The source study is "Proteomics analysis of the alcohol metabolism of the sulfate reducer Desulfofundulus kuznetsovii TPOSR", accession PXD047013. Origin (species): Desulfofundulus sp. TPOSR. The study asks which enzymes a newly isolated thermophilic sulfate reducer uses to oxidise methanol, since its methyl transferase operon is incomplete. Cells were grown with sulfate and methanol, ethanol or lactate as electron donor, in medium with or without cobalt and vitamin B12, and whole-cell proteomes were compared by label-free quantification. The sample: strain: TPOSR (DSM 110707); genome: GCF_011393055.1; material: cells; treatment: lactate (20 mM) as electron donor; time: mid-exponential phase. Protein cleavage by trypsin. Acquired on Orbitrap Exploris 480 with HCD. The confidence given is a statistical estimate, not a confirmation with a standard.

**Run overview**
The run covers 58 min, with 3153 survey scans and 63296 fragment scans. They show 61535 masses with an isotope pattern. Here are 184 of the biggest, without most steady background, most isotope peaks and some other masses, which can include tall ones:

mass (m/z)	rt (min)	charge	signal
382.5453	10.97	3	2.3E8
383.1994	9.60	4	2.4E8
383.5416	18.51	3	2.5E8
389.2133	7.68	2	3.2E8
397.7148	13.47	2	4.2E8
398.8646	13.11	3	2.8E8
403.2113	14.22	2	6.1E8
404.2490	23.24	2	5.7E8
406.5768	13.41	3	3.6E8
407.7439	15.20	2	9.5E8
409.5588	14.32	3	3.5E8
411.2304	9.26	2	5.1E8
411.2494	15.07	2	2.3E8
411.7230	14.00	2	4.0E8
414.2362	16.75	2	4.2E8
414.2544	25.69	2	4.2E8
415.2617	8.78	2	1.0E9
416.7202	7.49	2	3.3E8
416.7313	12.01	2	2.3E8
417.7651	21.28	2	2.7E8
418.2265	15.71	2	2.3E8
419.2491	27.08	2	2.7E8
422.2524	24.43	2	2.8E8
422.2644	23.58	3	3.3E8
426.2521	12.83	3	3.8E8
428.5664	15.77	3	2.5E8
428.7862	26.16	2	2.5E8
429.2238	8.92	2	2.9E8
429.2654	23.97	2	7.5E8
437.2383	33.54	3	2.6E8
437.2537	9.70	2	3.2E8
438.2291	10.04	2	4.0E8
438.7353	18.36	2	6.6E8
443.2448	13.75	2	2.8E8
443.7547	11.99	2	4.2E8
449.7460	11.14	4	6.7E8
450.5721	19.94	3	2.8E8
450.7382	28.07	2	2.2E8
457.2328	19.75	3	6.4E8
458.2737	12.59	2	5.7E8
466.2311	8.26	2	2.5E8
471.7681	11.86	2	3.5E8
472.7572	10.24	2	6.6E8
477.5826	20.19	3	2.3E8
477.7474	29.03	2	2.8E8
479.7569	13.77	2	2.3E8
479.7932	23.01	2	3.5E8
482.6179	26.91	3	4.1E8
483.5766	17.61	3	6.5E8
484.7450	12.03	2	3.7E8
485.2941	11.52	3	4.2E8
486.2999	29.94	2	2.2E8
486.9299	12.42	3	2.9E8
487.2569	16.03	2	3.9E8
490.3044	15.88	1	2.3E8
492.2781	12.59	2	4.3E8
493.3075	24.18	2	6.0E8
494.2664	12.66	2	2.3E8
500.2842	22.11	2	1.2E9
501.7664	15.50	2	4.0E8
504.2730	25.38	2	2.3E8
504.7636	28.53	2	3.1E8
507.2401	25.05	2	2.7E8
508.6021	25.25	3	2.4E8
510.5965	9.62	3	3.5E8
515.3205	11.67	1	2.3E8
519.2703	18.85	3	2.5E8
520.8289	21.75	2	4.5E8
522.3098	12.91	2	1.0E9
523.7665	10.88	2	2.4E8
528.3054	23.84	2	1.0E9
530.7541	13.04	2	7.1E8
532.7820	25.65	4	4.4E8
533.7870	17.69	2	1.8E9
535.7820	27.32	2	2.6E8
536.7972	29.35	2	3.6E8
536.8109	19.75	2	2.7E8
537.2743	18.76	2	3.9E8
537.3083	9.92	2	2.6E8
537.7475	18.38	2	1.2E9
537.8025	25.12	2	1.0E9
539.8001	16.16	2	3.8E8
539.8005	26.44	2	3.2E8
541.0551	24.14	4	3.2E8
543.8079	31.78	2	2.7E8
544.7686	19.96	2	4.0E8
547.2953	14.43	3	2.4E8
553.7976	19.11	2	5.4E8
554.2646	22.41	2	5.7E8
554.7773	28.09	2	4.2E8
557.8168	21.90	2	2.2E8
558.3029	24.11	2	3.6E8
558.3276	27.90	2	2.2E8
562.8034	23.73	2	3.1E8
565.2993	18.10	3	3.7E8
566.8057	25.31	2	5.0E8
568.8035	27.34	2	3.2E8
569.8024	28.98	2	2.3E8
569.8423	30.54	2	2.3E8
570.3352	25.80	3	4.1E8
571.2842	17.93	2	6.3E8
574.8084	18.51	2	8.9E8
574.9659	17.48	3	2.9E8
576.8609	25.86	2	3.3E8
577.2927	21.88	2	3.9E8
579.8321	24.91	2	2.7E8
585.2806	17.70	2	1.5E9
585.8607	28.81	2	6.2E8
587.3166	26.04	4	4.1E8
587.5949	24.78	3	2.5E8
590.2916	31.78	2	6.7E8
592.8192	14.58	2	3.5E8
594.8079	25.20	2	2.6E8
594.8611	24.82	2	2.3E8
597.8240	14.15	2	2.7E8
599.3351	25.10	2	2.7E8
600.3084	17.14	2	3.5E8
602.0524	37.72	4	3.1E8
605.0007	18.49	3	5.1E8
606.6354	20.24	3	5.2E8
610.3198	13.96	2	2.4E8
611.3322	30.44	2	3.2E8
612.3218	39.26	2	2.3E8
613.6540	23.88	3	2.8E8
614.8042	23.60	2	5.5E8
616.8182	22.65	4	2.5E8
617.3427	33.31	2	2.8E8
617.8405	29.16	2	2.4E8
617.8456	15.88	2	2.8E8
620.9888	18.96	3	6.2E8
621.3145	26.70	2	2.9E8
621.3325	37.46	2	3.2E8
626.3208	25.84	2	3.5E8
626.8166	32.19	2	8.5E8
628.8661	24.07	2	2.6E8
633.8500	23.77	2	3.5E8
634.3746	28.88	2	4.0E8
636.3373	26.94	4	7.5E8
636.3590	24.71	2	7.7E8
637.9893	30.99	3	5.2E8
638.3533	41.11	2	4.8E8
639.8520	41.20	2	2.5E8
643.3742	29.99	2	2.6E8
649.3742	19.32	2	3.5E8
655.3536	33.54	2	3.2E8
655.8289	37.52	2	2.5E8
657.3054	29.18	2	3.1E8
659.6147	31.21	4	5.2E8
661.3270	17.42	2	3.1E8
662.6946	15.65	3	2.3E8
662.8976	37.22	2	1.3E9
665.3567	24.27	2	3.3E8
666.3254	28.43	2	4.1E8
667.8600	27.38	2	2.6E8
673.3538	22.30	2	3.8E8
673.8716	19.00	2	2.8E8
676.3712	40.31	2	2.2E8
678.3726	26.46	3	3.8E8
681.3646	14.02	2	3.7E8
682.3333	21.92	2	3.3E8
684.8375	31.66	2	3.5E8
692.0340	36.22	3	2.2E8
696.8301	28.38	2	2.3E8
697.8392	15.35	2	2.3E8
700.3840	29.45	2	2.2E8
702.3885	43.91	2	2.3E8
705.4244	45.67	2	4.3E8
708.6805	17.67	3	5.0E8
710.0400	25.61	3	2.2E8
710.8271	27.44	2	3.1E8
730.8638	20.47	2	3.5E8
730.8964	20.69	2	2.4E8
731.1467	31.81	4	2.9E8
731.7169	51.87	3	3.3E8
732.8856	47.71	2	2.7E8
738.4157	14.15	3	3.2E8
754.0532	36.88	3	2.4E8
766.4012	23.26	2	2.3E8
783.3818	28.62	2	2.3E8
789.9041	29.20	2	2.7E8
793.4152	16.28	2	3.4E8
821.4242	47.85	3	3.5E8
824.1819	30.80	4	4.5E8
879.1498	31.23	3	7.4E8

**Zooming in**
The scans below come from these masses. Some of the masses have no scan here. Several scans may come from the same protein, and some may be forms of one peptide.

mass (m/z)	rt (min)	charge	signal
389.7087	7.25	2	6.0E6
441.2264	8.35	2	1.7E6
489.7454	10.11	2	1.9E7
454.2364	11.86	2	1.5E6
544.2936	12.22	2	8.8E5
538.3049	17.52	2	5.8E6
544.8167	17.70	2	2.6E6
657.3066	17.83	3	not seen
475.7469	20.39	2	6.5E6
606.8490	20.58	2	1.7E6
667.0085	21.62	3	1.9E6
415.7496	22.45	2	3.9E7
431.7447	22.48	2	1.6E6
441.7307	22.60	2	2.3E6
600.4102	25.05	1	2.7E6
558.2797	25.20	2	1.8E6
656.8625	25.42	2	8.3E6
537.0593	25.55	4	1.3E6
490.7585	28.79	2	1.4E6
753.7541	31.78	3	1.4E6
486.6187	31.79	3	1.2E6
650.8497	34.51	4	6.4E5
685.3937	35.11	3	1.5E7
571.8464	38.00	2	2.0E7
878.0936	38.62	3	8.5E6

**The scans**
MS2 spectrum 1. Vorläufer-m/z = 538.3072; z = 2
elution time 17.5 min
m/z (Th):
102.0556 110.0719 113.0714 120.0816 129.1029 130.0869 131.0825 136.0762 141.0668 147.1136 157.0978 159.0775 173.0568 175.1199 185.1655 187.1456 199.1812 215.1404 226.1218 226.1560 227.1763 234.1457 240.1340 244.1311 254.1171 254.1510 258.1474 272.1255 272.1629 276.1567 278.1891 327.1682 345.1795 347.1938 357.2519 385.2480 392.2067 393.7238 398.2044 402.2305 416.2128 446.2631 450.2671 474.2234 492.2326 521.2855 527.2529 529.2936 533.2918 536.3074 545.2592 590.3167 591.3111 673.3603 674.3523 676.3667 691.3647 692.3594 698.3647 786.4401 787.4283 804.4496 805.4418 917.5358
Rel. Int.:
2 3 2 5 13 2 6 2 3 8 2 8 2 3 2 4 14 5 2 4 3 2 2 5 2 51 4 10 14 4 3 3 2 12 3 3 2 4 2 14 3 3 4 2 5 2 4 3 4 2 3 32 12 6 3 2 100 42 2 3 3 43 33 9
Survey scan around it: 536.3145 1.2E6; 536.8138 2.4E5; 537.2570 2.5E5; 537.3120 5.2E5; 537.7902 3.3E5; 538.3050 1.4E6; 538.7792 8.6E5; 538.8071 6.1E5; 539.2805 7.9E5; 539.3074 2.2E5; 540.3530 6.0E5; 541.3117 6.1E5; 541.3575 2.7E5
Peptide: GTLITGSVAEK
Assignment confidence: 0.99
Close rivals: n/a
Assigned peaks:
102.0556	imm E
129.1029	y(1)-H2O
130.0869	y(1)-NH3
131.0825	a(2)
141.0668	b(2)-H2O
147.1136	y(1)
159.0775	b(2)
187.1456	internal-TL-CO
199.1812	internal-LI-CO
215.1404	internal-TL
226.1218	internal-GSV-H2O
227.1763	internal-LI
244.1311	internal-GSV
254.1510	b(3)-H2O
258.1474	y(2)-H2O
272.1629	b(3)
276.1567	y(2)
345.1795	internal-TGSV
347.1938	y(3)
357.2519	a(4)
385.2480	b(4)
393.7238	y(8)-H2O++
446.2631	y(4)
450.2671	y(9)-H2O++
533.2918	y(5)
590.3167	y(6)
673.3603	y(7)-H2O
691.3647	y(7)
786.4401	y(8)-H2O
787.4283	y(8)-NH3
804.4496	y(8)
917.5358	y(9)

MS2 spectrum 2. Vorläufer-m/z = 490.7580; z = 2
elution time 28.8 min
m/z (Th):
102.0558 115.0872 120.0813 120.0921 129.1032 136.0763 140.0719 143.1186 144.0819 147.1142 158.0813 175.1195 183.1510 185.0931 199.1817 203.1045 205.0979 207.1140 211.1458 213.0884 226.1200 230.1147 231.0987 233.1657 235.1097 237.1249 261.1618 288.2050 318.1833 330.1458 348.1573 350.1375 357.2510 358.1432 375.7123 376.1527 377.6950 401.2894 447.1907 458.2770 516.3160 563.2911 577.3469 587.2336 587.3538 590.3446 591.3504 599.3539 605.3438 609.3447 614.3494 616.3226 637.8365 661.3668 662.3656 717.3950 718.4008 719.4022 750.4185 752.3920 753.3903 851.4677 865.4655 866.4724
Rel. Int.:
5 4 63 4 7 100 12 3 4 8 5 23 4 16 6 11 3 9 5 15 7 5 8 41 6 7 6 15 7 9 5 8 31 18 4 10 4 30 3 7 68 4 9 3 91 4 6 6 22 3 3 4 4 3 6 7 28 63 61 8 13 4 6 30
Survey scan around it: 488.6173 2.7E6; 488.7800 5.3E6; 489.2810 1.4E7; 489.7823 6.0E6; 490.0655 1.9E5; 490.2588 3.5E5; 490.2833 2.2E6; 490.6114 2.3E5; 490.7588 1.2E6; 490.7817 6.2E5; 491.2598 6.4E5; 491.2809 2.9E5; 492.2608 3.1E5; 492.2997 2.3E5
Peptide: ETYADLLR
Assignment confidence: 0.99
Close rivals: n/a
Assigned peaks:
102.0558	a(1)
136.0763	imm Y
175.1195	y(1)
203.1045	a(2)
207.1140	internal-YA-CO
213.0884	b(2)-H2O
231.0987	b(2)
235.1097	internal-YA
288.2050	y(2)
350.1375	internal-YAD
375.7123	y(6)++
376.1527	b(3)-H2O
401.2894	y(3)
447.1907	b(4)-H2O
516.3160	y(4)
587.3538	y(5)
750.4185	y(6)
851.4677	y(7)

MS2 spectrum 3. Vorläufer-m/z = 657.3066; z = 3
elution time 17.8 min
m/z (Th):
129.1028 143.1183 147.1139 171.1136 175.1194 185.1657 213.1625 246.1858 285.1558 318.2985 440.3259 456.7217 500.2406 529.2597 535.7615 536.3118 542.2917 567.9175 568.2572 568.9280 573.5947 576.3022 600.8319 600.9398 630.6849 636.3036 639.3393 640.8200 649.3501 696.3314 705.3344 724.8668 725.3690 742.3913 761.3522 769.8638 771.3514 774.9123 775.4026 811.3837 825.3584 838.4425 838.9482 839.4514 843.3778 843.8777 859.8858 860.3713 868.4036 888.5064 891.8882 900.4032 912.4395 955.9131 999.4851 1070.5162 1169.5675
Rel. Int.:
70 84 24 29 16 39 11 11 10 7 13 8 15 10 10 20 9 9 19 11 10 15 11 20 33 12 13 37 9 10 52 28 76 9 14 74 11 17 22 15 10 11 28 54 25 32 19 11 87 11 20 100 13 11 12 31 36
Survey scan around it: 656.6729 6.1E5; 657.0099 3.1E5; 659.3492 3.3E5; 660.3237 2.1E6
Peptide: AVNM[Oxidation]EEESLRAEQYER
Assignment confidence: 0.90
Close rivals: n/a
Assigned peaks:
143.1183	a(2)
171.1136	b(2)
175.1194	y(1)
285.1558	b(3)
576.3022	y(9)++
640.8200	y(10)++
696.3314	y(11)-H2O++
705.3344	y(11)++
761.3522	y(12)-NH3++
769.8638	y(12)++
811.3837	y(13)-CH4SO++
825.3584	b(14)-NH3++
843.3778	y(13)++
843.8777	y(13)++ M+1
868.4036	y(14)-CH4SO++
891.8882	y(14)-NH3++
900.4032	y(14)++

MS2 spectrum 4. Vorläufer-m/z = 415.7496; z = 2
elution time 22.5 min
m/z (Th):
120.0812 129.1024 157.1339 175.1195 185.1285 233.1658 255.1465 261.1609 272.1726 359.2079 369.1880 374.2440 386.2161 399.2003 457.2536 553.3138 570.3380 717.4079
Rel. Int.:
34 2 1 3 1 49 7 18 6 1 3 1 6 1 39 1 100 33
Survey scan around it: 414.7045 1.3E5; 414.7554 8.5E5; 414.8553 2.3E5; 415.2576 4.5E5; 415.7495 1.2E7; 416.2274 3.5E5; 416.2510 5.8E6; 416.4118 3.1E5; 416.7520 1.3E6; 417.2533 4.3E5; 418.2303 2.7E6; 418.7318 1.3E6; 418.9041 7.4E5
Peptide: LFALNPR
Assignment confidence: 0.80
Close rivals: LFLANPR (prob. 0.15)
The peaks leave doubt about the order of one residue pair.
Assigned peaks (first sequence):
120.0812	imm F
157.1339	internal-AL-CO
175.1195	y(1)
185.1285	internal-AL
233.1658	a(2)
255.1465	y(2)-NH3
261.1609	b(2)
272.1726	y(2)
359.2079	y(6)++
369.1880	y(3)-NH3
386.2161	y(3)
553.3138	y(5)-NH3
570.3380	y(5)
717.4079	y(6)

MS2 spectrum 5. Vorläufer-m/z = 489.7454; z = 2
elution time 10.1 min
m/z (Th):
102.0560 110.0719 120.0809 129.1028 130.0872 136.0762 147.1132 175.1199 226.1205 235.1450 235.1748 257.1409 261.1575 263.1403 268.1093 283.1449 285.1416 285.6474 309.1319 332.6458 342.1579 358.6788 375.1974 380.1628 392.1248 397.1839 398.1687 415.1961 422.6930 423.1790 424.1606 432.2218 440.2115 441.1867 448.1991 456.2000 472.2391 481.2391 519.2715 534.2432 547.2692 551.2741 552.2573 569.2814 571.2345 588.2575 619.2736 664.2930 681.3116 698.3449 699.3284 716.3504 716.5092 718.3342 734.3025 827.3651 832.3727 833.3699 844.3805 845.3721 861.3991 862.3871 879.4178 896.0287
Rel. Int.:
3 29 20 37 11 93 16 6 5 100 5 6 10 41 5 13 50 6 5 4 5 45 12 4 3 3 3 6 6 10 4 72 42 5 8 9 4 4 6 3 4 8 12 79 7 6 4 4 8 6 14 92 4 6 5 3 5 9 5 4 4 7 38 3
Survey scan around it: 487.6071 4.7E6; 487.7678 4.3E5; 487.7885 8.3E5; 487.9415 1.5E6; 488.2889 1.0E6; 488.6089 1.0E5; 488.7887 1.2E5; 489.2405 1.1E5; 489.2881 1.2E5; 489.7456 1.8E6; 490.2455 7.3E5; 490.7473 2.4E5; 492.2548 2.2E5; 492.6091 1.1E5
Peptide: VYFHGNNK
Assignment confidence: 0.99
Close rivals: n/a
Assigned peaks:
110.0719	imm H
120.0809	imm F
129.1028	y(1)-H2O
130.0872	y(1)-NH3
136.0762	imm Y
147.1132	y(1)
235.1450	a(2)
261.1575	y(2)
263.1403	b(2)
285.1416	y(5)++
309.1319	internal-HGN
342.1579	internal-FHG
358.6788	y(6)++
375.1974	y(3)
415.1961	y(4)-NH3
432.2218	y(4)
440.2115	y(7)++
448.1991	internal-YFH
456.2000	internal-FHGN
519.2715	a(4)
547.2692	b(4)
552.2573	y(5)-NH3
569.2814	y(5)
699.3284	y(6)-NH3
716.3504	y(6)
718.3342	b(6)
832.3727	b(7)
862.3871	y(7)-NH3
879.4178	y(7)

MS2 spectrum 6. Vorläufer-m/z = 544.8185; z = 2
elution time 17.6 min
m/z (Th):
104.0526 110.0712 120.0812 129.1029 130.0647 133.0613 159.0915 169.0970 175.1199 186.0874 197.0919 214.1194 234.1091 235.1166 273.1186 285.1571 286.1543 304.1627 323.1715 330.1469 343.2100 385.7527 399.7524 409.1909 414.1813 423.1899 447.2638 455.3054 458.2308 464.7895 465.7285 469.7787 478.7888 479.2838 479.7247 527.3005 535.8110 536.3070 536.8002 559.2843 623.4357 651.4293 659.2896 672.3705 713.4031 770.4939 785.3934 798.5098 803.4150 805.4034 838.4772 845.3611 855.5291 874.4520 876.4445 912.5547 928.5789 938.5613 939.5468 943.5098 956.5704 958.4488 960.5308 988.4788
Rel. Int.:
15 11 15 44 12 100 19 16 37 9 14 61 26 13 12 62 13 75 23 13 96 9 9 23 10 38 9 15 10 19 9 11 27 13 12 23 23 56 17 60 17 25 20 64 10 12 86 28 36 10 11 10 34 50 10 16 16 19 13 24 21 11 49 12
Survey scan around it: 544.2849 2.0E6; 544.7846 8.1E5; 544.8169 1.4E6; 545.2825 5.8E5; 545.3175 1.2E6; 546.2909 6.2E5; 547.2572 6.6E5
Peptide: KGLRPVFGTN
Assignment confidence: 0.99
Close rivals: n/a
Assigned peaks:
120.0812	imm F
133.0613	y(1)
169.0970	b(2)-NH3
234.1091	y(2)
273.1186	y(3)-H2O
399.7524	b(7)++
455.3054	b(4)
469.7787	b(9)-H2O++
478.7888	b(9)++
535.8110	precursor-H2O++
536.3070	precursor-NH3++
623.4357	a(6)
651.4293	b(6)
798.5098	b(7)
855.5291	b(8)
928.5789	a(9)
938.5613	b(9)-H2O
939.5468	b(9)-NH3
943.5098	y(9)-NH3
956.5704	b(9)
960.5308	y(9)

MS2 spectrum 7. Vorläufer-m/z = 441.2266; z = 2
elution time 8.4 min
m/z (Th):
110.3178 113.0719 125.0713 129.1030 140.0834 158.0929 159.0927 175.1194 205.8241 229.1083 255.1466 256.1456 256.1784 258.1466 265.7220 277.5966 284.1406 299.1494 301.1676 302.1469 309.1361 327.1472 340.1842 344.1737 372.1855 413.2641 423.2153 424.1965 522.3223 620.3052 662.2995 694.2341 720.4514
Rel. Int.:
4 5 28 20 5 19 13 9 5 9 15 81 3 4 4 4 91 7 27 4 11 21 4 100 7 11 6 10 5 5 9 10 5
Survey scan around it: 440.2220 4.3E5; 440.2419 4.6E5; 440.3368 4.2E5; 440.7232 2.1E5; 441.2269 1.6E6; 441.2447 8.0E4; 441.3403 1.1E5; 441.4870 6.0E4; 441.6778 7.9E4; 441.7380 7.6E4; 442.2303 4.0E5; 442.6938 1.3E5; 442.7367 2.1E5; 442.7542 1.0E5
Peptide: not identified

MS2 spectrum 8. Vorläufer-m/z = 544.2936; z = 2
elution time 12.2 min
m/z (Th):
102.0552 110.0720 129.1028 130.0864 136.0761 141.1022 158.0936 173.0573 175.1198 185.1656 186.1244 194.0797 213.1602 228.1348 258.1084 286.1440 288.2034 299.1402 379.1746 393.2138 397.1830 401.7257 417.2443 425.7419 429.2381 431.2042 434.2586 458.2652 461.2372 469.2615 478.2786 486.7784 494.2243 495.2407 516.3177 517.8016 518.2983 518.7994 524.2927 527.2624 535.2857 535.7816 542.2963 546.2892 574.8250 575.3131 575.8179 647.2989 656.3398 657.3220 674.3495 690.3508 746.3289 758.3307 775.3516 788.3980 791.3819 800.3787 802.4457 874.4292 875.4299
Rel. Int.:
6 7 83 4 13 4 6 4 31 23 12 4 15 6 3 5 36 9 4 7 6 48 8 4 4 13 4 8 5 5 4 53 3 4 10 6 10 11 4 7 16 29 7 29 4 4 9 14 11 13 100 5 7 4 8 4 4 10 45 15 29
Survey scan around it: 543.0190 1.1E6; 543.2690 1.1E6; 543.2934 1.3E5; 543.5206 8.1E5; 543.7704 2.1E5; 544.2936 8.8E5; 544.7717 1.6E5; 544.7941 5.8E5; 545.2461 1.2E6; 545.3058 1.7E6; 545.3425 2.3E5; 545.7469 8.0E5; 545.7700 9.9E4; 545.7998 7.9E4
Peptide: DGLKQEEIR
Assignment confidence: 0.99
Close rivals: n/a
Assigned peaks:
102.0552	imm E
158.0936	y(1)-NH3
173.0573	b(2)
175.1198	y(1)
258.1084	internal-QE
286.1440	b(3)
288.2034	y(2)
393.2138	y(6)-NH3++
401.7257	y(6)++
417.2443	y(3)
458.2652	y(7)++
486.7784	y(8)++
535.2857	precursor-H2O++
535.7816	precursor-NH3++
542.2963	b(5)
546.2892	y(4)
656.3398	y(5)-H2O
657.3220	y(5)-NH3
674.3495	y(5)
800.3787	b(7)
802.4457	y(6)

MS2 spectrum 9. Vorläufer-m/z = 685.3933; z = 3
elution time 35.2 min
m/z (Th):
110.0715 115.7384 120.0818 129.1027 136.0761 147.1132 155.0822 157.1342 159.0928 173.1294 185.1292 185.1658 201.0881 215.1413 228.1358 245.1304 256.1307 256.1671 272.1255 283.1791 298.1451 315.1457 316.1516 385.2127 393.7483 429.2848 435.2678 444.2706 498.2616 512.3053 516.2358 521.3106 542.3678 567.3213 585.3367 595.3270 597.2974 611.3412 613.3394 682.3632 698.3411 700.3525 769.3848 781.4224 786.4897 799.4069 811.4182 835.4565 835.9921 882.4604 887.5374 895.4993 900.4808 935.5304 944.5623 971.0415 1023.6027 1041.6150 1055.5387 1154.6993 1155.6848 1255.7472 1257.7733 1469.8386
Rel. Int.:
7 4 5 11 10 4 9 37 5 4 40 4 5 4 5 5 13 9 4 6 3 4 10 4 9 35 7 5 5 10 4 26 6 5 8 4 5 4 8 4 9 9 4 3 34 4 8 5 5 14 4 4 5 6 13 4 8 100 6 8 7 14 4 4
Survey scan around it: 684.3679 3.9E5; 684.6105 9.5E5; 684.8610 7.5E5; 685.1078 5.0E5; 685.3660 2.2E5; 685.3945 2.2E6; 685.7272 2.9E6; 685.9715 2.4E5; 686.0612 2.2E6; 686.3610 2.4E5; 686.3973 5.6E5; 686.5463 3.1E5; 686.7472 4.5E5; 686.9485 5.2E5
Peptide: no confident match

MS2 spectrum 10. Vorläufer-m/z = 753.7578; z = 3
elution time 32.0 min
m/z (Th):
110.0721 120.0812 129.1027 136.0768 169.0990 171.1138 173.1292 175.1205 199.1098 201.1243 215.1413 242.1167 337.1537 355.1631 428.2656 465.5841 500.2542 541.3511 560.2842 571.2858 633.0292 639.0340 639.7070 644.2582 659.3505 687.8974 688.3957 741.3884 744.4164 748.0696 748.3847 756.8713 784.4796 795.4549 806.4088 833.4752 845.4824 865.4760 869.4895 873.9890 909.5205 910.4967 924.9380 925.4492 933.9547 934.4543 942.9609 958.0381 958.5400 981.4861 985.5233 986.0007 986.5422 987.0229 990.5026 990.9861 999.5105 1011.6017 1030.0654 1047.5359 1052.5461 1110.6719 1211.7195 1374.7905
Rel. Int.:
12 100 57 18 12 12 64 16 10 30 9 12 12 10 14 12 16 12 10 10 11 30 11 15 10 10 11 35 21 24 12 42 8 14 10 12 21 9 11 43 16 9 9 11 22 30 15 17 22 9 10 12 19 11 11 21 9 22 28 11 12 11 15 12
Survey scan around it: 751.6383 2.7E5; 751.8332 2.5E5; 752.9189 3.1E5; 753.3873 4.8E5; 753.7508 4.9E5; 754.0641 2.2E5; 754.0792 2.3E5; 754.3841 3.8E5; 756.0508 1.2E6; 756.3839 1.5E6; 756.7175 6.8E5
Peptide: SISGPAGTTLYTVGAVKDIPGVR
Assignment confidence: 0.90
Close rivals: n/a
Assigned peaks:
136.0768	imm Y
173.1292	a(2)
175.1205	y(1)
201.1243	b(2)
242.1167	internal-SGP
428.2656	y(4)
541.3511	y(5)
687.8974	y(13)++
688.3957	y(13)++ M+1
748.0696	precursor-NH3+++
784.4796	y(7)
845.4824	y(16)++
865.4760	y(17)-NH3++
873.9890	y(17)++
909.5205	y(18)++
958.0381	y(19)++
958.5400	y(19)++ M+1
986.5422	y(20)++
1011.6017	y(10)
1030.0654	y(21)++
1110.6719	y(11)
1211.7195	y(12)
1374.7905	y(13)

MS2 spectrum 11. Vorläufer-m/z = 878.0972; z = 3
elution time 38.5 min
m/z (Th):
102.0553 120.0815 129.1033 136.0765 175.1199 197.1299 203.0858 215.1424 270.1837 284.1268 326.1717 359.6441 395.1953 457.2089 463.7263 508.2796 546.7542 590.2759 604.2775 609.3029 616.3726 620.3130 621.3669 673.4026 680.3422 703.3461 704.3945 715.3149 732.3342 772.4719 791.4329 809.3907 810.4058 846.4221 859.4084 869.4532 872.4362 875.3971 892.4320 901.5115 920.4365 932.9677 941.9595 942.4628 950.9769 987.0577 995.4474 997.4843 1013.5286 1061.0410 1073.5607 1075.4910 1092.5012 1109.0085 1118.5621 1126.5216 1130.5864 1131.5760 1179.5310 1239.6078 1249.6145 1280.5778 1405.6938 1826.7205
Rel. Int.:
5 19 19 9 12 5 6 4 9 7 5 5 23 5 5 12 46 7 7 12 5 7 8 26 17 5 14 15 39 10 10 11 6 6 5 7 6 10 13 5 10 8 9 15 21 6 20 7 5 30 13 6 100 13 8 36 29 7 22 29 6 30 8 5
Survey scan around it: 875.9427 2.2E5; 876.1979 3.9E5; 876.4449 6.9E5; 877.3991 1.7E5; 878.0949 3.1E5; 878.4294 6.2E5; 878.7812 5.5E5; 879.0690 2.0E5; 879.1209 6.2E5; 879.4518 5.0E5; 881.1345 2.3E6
Peptide: no peptide assigned

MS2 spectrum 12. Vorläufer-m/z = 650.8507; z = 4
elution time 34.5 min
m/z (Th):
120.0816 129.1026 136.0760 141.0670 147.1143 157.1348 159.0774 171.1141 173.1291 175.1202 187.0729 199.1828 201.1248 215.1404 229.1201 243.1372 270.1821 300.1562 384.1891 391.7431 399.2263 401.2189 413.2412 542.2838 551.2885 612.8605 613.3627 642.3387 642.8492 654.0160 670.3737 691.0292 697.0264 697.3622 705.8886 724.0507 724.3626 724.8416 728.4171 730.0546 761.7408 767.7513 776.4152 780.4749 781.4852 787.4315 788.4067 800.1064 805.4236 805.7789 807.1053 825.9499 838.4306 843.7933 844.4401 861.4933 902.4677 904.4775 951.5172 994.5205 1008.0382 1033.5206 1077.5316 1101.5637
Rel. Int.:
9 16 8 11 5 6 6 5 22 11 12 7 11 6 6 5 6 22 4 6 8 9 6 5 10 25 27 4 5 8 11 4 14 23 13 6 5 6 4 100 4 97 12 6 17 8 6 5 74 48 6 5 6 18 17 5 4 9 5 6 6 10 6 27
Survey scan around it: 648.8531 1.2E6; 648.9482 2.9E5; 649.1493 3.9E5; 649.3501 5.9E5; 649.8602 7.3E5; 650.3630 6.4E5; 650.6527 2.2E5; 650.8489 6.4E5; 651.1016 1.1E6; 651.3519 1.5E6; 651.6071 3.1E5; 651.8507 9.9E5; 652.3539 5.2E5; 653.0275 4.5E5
Peptide: ADIIVERETYADLLRNDVIPER
Assignment confidence: 0.99
Close rivals: n/a
Assigned peaks:
136.0760	imm Y
159.0774	a(2)
175.1202	y(1)
187.0729	b(2)
201.1248	internal-DI-CO
229.1201	internal-DI
300.1562	b(3)
384.1891	y(3)-NH3
399.2263	b(7)++
401.2189	y(3)
413.2412	b(4)
612.8605	y(10)++
613.3627	y(5)
654.0160	y(16)+++
670.3737	y(11)++
697.0264	y(17)+++
697.3622	y(17)+++ M+1
705.8886	y(12)++
730.0546	y(18)+++
767.7513	y(19)+++
787.4315	y(13)++
843.7933	y(21)+++
902.4677	y(15)++
994.5205	b(17)++

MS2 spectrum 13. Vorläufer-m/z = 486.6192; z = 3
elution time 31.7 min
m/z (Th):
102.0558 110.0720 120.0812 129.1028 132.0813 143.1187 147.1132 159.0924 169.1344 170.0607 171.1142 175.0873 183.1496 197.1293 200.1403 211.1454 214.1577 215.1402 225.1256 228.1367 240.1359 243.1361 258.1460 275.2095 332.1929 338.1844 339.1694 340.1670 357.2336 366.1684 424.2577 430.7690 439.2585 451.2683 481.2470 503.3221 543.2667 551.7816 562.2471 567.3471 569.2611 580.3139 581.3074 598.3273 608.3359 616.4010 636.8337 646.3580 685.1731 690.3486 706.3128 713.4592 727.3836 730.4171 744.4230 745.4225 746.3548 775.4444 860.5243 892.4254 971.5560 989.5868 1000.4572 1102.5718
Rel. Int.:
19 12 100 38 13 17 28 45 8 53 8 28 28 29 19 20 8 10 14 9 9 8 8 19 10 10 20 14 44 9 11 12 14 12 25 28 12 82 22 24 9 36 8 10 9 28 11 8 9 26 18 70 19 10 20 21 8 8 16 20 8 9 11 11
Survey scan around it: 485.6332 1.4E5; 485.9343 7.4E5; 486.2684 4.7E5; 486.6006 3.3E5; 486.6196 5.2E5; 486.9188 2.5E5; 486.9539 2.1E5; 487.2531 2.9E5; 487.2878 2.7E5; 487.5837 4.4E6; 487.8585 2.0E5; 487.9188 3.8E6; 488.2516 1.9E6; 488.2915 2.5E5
Peptide: QLNIEFPLVEKK
Assignment confidence: 0.99
Close rivals: n/a
Assigned peaks:
102.0558	imm E
120.0812	imm F
129.1028	y(1)-H2O
147.1132	y(1)
214.1577	a(2)
225.1256	b(2)-NH3
275.2095	y(2)
338.1844	b(3)-H2O
339.1694	b(3)-NH3
357.2336	y(6)++
430.7690	y(7)++
439.2585	internal-PLVE
451.2683	b(4)-H2O
503.3221	y(4)
580.3139	b(5)-H2O
598.3273	b(5)
616.4010	y(5)
713.4592	y(6)
727.3836	b(6)-H2O
860.5243	y(7)
971.5560	y(8)-H2O

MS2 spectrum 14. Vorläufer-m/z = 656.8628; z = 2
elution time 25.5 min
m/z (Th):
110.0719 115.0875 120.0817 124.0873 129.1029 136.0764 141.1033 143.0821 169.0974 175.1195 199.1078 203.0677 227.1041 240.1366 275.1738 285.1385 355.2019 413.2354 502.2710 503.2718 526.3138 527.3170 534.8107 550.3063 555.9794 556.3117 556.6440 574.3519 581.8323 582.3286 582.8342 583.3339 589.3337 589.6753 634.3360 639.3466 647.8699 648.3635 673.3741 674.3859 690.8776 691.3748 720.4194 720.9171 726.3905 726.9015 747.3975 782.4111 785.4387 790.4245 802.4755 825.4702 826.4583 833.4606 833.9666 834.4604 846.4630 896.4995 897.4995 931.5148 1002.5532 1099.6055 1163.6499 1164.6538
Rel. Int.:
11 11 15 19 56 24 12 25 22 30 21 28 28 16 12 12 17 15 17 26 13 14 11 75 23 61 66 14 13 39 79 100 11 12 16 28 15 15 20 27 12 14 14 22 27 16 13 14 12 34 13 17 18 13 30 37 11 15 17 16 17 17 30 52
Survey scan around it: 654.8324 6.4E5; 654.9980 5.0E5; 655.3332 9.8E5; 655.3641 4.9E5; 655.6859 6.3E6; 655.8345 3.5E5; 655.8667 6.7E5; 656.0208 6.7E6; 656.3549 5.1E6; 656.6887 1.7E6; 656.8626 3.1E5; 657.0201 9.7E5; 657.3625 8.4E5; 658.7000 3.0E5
Peptide: AAAPAEEVVSIAGK
Assignment confidence: 0.90
Close rivals: n/a
Assigned peaks:
115.0875	a(2)
129.1029	y(1)-H2O
143.0821	b(2)
275.1738	y(3)
550.3063	y(11)++
785.4387	y(8)-NH3
802.4755	y(8)
931.5148	y(9)
1002.5532	y(10)
1099.6055	y(11)

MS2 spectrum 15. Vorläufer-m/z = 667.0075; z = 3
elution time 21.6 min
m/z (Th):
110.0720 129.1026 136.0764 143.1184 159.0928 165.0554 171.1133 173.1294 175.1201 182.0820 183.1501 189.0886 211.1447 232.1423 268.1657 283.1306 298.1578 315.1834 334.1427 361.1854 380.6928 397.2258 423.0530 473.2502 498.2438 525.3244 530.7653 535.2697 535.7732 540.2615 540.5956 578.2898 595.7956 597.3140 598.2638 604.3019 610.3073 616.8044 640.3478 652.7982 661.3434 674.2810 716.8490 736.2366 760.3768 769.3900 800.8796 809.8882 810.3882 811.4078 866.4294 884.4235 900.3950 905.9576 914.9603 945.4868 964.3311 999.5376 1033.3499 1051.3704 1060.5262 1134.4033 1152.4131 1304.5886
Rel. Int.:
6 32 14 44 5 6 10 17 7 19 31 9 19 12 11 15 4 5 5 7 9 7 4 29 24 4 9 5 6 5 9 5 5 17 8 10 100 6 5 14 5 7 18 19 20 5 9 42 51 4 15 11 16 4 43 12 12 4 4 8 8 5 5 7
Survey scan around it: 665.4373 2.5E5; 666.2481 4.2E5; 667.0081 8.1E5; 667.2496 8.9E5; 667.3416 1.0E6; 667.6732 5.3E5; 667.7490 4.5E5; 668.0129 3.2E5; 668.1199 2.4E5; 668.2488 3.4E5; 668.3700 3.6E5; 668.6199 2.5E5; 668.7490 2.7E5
Peptide: unknown

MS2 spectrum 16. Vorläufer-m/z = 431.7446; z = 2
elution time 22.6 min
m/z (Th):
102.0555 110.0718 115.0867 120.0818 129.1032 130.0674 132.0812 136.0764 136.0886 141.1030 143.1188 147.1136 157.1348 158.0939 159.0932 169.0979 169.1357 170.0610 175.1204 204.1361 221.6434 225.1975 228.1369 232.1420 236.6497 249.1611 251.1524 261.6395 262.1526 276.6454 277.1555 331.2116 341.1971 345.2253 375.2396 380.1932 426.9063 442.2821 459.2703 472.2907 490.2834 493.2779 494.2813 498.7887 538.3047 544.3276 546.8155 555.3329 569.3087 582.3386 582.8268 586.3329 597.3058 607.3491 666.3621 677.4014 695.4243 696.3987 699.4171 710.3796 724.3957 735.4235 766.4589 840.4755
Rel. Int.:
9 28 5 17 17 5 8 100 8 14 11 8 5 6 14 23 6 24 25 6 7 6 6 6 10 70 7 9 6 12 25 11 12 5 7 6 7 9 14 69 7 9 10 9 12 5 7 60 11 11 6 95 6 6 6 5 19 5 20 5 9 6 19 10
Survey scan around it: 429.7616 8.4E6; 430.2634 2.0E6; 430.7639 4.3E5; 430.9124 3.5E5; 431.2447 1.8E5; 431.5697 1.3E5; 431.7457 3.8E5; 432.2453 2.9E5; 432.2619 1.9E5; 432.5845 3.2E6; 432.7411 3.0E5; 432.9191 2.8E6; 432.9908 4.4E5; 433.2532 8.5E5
Peptide: YLNPLSR
Assignment confidence: 0.99
Close rivals: n/a
Assigned peaks:
136.0764	imm Y
158.0939	y(1)-NH3
175.1204	y(1)
228.1369	y(4)-NH3++
236.6497	y(4)++
249.1611	a(2)
262.1526	y(2)
277.1555	b(2)
375.2396	y(3)
472.2907	y(4)
569.3087	y(5)-NH3
586.3329	y(5)
699.4171	y(6)
Probable second peptide in the scan: HLELIENPAVR, 3+, precursor 430.91. Ions: b(2) 251.1524, y(3) 345.2253, b(3) 380.1932, y(4) 442.2821, b(4) 493.2779

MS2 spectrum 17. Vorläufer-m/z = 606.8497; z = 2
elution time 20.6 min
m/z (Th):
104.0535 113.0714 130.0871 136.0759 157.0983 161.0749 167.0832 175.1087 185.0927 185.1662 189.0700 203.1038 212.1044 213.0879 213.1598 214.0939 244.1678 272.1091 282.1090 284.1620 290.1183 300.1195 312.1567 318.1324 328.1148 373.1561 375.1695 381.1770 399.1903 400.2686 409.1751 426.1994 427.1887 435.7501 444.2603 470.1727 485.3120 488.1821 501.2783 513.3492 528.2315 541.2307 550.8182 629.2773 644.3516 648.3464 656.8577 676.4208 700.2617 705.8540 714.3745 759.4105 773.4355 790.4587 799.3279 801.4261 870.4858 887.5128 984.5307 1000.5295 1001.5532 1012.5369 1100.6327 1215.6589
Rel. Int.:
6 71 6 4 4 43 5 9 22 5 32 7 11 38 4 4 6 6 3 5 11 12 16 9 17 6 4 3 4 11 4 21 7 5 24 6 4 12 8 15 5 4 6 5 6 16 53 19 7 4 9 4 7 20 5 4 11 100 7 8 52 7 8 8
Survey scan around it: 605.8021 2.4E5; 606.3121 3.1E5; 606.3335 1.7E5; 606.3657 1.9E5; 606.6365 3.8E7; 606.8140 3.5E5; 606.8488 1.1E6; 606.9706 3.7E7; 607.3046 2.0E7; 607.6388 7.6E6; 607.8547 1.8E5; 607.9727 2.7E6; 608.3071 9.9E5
Peptide: unidentified
Part of the spectrum fits: GMTTDPDVNPNYIRPK, 3+, precursor 606.64. Ions: b(2) 189.0700, y(2) 244.1678, b(3) 290.1183, y(3) 400.2686, y(4) 513.3492, y(6) 790.4587, y(7) 887.5128, y(8) 1001.5532

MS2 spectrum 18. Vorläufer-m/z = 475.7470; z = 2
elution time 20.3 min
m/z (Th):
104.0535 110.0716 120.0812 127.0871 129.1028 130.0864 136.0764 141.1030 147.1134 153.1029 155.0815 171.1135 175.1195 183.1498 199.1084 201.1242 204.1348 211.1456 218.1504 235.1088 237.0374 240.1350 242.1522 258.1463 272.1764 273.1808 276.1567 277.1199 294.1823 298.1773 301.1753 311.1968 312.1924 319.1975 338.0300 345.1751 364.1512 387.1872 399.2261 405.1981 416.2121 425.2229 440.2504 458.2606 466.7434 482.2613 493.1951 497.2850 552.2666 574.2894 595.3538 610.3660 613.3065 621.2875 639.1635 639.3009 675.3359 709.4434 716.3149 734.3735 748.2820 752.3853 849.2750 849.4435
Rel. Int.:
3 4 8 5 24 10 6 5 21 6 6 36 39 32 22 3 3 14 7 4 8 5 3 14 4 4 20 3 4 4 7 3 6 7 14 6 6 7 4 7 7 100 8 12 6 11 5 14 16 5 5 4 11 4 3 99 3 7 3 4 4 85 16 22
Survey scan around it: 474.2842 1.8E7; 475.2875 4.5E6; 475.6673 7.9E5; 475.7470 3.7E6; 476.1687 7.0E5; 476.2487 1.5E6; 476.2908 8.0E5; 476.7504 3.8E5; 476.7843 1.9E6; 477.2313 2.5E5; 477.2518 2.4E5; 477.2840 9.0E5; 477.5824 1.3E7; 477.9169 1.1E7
Peptide: TPLSFEEK
Assignment confidence: 0.99
Close rivals: n/a
Assigned peaks:
120.0812	imm F
129.1028	y(1)-H2O
130.0864	y(1)-NH3
147.1134	y(1)
171.1135	a(2)
183.1498	internal-PL-CO
199.1084	b(2)
201.1242	internal-LS
211.1456	internal-PL
235.1088	internal-SF
258.1463	y(2)-H2O
276.1567	y(2)
277.1199	internal-FE
294.1823	b(3)-H2O
298.1773	internal-PLS
312.1924	b(3)
364.1512	internal-SFE
387.1872	y(3)-H2O
399.2261	b(4)
405.1981	y(3)
425.2229	y(7)++
466.7434	precursor-H2O++
493.1951	internal-SFEE
552.2666	y(4)
574.2894	internal-PLSFE
621.2875	y(5)-H2O
639.3009	y(5)
675.3359	b(6)
734.3735	y(6)-H2O
752.3853	y(6)
849.4435	y(7)

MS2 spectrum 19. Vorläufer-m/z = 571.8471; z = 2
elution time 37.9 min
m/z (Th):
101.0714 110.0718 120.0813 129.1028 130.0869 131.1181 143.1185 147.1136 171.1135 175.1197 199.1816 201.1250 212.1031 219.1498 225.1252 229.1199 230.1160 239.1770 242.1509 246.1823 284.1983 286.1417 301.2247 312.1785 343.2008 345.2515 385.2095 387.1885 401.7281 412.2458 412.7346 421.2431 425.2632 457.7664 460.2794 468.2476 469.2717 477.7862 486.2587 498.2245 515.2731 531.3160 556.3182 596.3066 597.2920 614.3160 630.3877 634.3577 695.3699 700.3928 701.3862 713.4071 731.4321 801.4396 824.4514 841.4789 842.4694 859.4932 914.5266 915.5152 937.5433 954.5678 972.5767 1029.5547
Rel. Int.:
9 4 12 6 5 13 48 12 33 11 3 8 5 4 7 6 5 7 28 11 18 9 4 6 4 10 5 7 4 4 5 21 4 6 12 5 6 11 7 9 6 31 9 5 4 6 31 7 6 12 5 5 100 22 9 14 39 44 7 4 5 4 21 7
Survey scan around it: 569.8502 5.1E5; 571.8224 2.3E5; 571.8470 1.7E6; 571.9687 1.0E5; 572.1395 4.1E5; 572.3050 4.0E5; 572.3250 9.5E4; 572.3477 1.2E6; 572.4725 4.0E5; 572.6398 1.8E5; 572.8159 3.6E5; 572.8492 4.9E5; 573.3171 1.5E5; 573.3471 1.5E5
Peptide: GLLQTVADVVK
Assignment confidence: 0.99
Close rivals: n/a
Assigned peaks:
101.0714	imm Q
129.1028	y(1)-H2O
130.0869	y(1)-NH3
143.1185	a(2)
147.1136	y(1)
171.1135	b(2)
201.1250	internal-TV
212.1031	internal-QT-H2O
230.1160	internal-QT
242.1509	internal-LQ
246.1823	y(2)
284.1983	b(3)
286.1417	internal-VAD
343.2008	internal-LQT
345.2515	y(3)
385.2095	internal-VADV
387.1885	internal-TVAD
421.2431	y(8)-H2O++
460.2794	y(4)
477.7862	y(9)-H2O++
531.3160	y(5)
630.3877	y(6)
731.4321	y(7)
841.4789	y(8)-H2O
842.4694	y(8)-NH3
859.4932	y(8)
954.5678	y(9)-H2O
972.5767	y(9)

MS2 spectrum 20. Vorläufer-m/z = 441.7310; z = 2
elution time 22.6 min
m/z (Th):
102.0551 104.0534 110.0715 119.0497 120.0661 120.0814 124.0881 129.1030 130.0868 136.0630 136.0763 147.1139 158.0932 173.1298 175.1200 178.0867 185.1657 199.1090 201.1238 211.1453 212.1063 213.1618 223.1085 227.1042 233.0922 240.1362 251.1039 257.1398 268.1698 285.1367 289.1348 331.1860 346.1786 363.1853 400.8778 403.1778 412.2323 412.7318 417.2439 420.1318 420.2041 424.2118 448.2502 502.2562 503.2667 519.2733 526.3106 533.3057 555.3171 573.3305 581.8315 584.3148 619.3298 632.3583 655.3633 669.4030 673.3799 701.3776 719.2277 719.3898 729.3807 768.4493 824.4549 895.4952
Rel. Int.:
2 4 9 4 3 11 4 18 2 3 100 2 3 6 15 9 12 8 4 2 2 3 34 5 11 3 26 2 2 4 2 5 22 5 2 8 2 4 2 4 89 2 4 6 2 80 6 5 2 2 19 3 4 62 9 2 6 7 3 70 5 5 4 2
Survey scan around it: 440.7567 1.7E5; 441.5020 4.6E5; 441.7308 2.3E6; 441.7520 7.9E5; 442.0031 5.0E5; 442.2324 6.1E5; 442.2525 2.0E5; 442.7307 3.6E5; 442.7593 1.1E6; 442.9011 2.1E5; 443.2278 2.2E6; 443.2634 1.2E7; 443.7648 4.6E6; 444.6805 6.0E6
Peptide: YSLVGGMR
Assignment confidence: 0.99
Close rivals: n/a
Assigned peaks:
104.0534	imm M
136.0763	imm Y
158.0932	y(1)-NH3
173.1298	internal-SL-CO
175.1200	y(1)
185.1657	internal-LV-CO
201.1238	internal-SL
213.1618	internal-LV
223.1085	a(2)
233.0922	b(2)-H2O
251.1039	b(2)
289.1348	y(2)-NH3
346.1786	b(3)-H2O
363.1853	y(3)
403.1778	y(4)-NH3
420.2041	y(4)
519.2733	y(5)
632.3583	y(6)
701.3776	y(7)-H2O
719.3898	y(7)

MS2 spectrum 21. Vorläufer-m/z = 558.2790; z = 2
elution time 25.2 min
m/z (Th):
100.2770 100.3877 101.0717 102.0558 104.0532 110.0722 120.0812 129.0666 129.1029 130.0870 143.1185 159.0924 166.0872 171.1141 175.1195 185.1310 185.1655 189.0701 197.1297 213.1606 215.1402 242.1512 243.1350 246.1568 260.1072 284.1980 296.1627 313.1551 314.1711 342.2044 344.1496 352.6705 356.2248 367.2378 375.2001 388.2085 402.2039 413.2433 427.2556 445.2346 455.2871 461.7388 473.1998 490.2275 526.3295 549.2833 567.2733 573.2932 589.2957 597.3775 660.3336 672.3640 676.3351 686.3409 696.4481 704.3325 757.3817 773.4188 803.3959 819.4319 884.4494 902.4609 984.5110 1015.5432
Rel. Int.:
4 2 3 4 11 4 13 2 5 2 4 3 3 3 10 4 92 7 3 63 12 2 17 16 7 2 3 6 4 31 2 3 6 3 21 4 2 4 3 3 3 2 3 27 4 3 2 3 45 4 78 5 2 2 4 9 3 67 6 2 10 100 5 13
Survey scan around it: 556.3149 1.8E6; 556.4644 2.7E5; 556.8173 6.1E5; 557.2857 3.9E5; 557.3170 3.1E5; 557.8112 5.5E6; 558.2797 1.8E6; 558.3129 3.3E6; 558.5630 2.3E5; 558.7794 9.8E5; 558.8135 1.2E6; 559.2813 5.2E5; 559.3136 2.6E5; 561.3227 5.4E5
Peptide: MGAVAHHVFF
Assignment confidence: 0.90
Close rivals: n/a
Assigned peaks:
104.0532	imm M
110.0722	imm H
120.0812	imm F
166.0872	y(1)
189.0701	b(2)
260.1072	b(3)
313.1551	y(2)
352.6705	b(7)++
402.2039	b(8)++
549.2833	y(4)
567.2733	b(6)
676.3351	a(7)
686.3409	y(5)
704.3325	b(7)
757.3817	y(6)
803.3959	b(8)
984.5110	y(9)

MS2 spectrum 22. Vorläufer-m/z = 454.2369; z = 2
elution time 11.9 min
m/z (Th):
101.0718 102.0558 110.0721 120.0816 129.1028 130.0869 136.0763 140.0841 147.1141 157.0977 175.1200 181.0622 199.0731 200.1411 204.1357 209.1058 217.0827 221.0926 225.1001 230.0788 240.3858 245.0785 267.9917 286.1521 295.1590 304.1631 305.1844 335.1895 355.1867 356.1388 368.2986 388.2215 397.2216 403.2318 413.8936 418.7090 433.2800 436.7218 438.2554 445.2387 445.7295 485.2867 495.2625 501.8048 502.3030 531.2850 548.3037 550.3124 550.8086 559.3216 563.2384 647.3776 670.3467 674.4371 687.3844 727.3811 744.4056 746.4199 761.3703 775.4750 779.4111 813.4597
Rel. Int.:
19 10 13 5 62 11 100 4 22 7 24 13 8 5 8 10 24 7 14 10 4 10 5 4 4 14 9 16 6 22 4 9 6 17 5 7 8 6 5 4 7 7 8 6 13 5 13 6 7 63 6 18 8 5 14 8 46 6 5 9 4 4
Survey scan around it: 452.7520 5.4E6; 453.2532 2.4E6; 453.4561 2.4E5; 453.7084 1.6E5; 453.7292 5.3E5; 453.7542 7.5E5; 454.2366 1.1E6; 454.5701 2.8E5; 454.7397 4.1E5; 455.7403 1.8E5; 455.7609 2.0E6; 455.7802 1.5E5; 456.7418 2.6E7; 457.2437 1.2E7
Peptide: YGQGVVER
Assignment confidence: 0.99
Close rivals: n/a
Assigned peaks:
101.0718	imm Q
102.0558	imm E
129.1028	internal-GV-CO
136.0763	imm Y
157.0977	internal-GV
175.1200	y(1)
221.0926	b(2)
286.1521	y(2)-H2O
304.1631	y(2)
335.1895	y(6)-H2O++
403.2318	y(3)
445.2387	precursor-H2O++
445.7295	precursor-NH3++
502.3030	y(4)
559.3216	y(5)
670.3467	y(6)-NH3
687.3844	y(6)
727.3811	y(7)-NH3
744.4056	y(7)

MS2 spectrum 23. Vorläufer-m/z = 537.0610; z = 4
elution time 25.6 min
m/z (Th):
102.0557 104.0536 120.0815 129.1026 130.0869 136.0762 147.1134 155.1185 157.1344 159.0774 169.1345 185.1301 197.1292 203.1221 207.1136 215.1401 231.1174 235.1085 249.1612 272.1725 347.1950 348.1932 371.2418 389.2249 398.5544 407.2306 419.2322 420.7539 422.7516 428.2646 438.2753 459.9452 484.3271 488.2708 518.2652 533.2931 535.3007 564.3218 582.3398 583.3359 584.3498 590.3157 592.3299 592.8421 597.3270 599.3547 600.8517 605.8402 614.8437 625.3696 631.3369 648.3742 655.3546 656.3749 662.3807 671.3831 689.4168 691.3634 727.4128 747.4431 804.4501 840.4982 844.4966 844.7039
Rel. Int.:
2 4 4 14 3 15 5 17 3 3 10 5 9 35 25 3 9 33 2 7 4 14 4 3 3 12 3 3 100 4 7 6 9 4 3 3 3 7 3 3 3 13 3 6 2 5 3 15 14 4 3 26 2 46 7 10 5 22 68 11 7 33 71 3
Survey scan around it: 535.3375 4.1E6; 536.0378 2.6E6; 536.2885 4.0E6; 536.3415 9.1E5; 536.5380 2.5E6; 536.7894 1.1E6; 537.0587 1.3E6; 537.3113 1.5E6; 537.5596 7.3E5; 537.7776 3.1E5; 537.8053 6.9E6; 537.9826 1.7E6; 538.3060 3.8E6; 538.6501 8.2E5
Compared with scan 1, the neutral mass is about 1069.62 Da heavier. Shared peaks include scan 1's y(1), y(3), y(5), y(6), y(7) and y(8).
Peptide: KGLRPVFGTNGTLITGSVAEK
Assignment confidence: 0.90
Close rivals: n/a
Assigned peaks:
102.0557	imm E
120.0815	imm F
129.1026	y(1)-H2O
130.0869	y(1)-NH3
147.1134	y(1)
347.1950	y(3)
428.2646	b(8)++
533.2931	y(5)
564.3218	b(11)++
590.3157	y(6)
605.8402	b(12)-H2O++
614.8437	b(12)++
662.3807	b(13)-H2O++
671.3831	b(13)++
691.3634	y(7)
804.4501	y(8)
Probable second peptide in the scan: AYIAGDIVPR, 2+, precursor 537.80. Ions: b(2) 235.1085, y(2) 272.1725, b(3) 348.1932, y(3) 371.2418, b(4) 419.2322, y(4) 484.3271, y(5) 599.3547, y(6) 656.3749, y(7) 727.4128, y(8) 840.4982

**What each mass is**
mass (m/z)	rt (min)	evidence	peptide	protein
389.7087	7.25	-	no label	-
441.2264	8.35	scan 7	no label	-
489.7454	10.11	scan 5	VYFHGNNK	lysA
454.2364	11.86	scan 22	YGQGVVER	Cell division protein FtsX (A0A1M6C247)
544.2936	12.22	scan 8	DGLKQEEIR	Cell division protein FtsX (A0A1M6C247)
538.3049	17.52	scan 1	GTLITGSVAEK	Putative heme d1 biosynthesis radical SAM protein NirJ2 (A0A1M6L7A9)
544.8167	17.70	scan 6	KGLRPVFGTN	Putative heme d1 biosynthesis radical SAM protein NirJ2 (A0A1M6L7A9)
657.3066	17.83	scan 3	AVNM[Oxidation]EEESLRAEQYER	Putative heme d1 biosynthesis radical SAM protein NirJ2 (A0A1M6L7A9)
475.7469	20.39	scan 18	TPLSFEEK	Transposase (putative) YhgA-like domain-containing protein (A0A6N7IVA3)
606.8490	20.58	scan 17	no label	-
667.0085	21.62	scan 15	no label	-
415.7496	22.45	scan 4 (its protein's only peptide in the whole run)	LFALNPR (uncertain)	ATP-binding cassette domain-containing protein (A0A6N7IPB1), if the peptide is right (rests on one peptide)
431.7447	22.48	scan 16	YLNPLSR	Polyprenyl synthetase (A0A1M6J6G8)
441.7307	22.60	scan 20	YSLVGGMR	nuoH
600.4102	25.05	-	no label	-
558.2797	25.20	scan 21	MGAVAHHVFF	Putative heme d1 biosynthesis radical SAM protein NirJ2 (A0A1M6L7A9)
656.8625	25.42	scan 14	AAAPAEEVVSIAGK	lysA
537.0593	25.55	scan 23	KGLRPVFGTNGTLITGSVAEK	Putative heme d1 biosynthesis radical SAM protein NirJ2 (A0A1M6L7A9)
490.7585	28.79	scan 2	ETYADLLR	lysA
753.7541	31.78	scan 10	SISGPAGTTLYTVGAVKDIPGVR	lysA
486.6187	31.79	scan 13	QLNIEFPLVEKK	Transposase (putative) YhgA-like domain-containing protein (A0A6N7IVA3)
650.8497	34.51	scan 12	ADIIVERETYADLLRNDVIPER	lysA
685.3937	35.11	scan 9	no label	-
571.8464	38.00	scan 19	GLLQTVADVVK	nuoH
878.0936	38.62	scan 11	no label	-

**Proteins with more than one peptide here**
- Scans 1, 3, 6, 21 and 23: 5 peptides of Putative heme d1 biosynthesis radical SAM protein NirJ2 (SAMN02745219_03071, A0A1M6L7A9, Desulfofundulus thermosubterraneus). These scans cover residues 73-93, 165-174 and 181-196 of its 333 residues.
- Scans 2, 5, 10, 12 and 14: 5 peptides of Diaminopimelate decarboxylase (lysA, A0A1M6HEM3, Desulfofundulus thermosubterraneus). These scans cover residues 104-111, 293-315, 345-358 and 413-434 of its 447 residues.
- Scans 8 and 22: 2 peptides of Cell division protein FtsX (SAMN02745219_00568, A0A1M6C247, Desulfofundulus thermosubterraneus). These scans cover residues 67-75 and 154-161 of its 295 residues.
- Scans 13 and 18: 2 peptides of Transposase (putative) YhgA-like domain-containing protein (GFC01_17660, A0A6N7IVA3, Desulfofundulus thermobenzoicus). These scans cover residues 24-35 and 166-173 of its 213 residues.
- Scans 19 and 20: 2 peptides of NADH-quinone oxidoreductase subunit H (nuoH, A0A6N7IRI9, Desulfofundulus thermobenzoicus). These scans cover residues 74-84 and 159-166 of its 350 residues.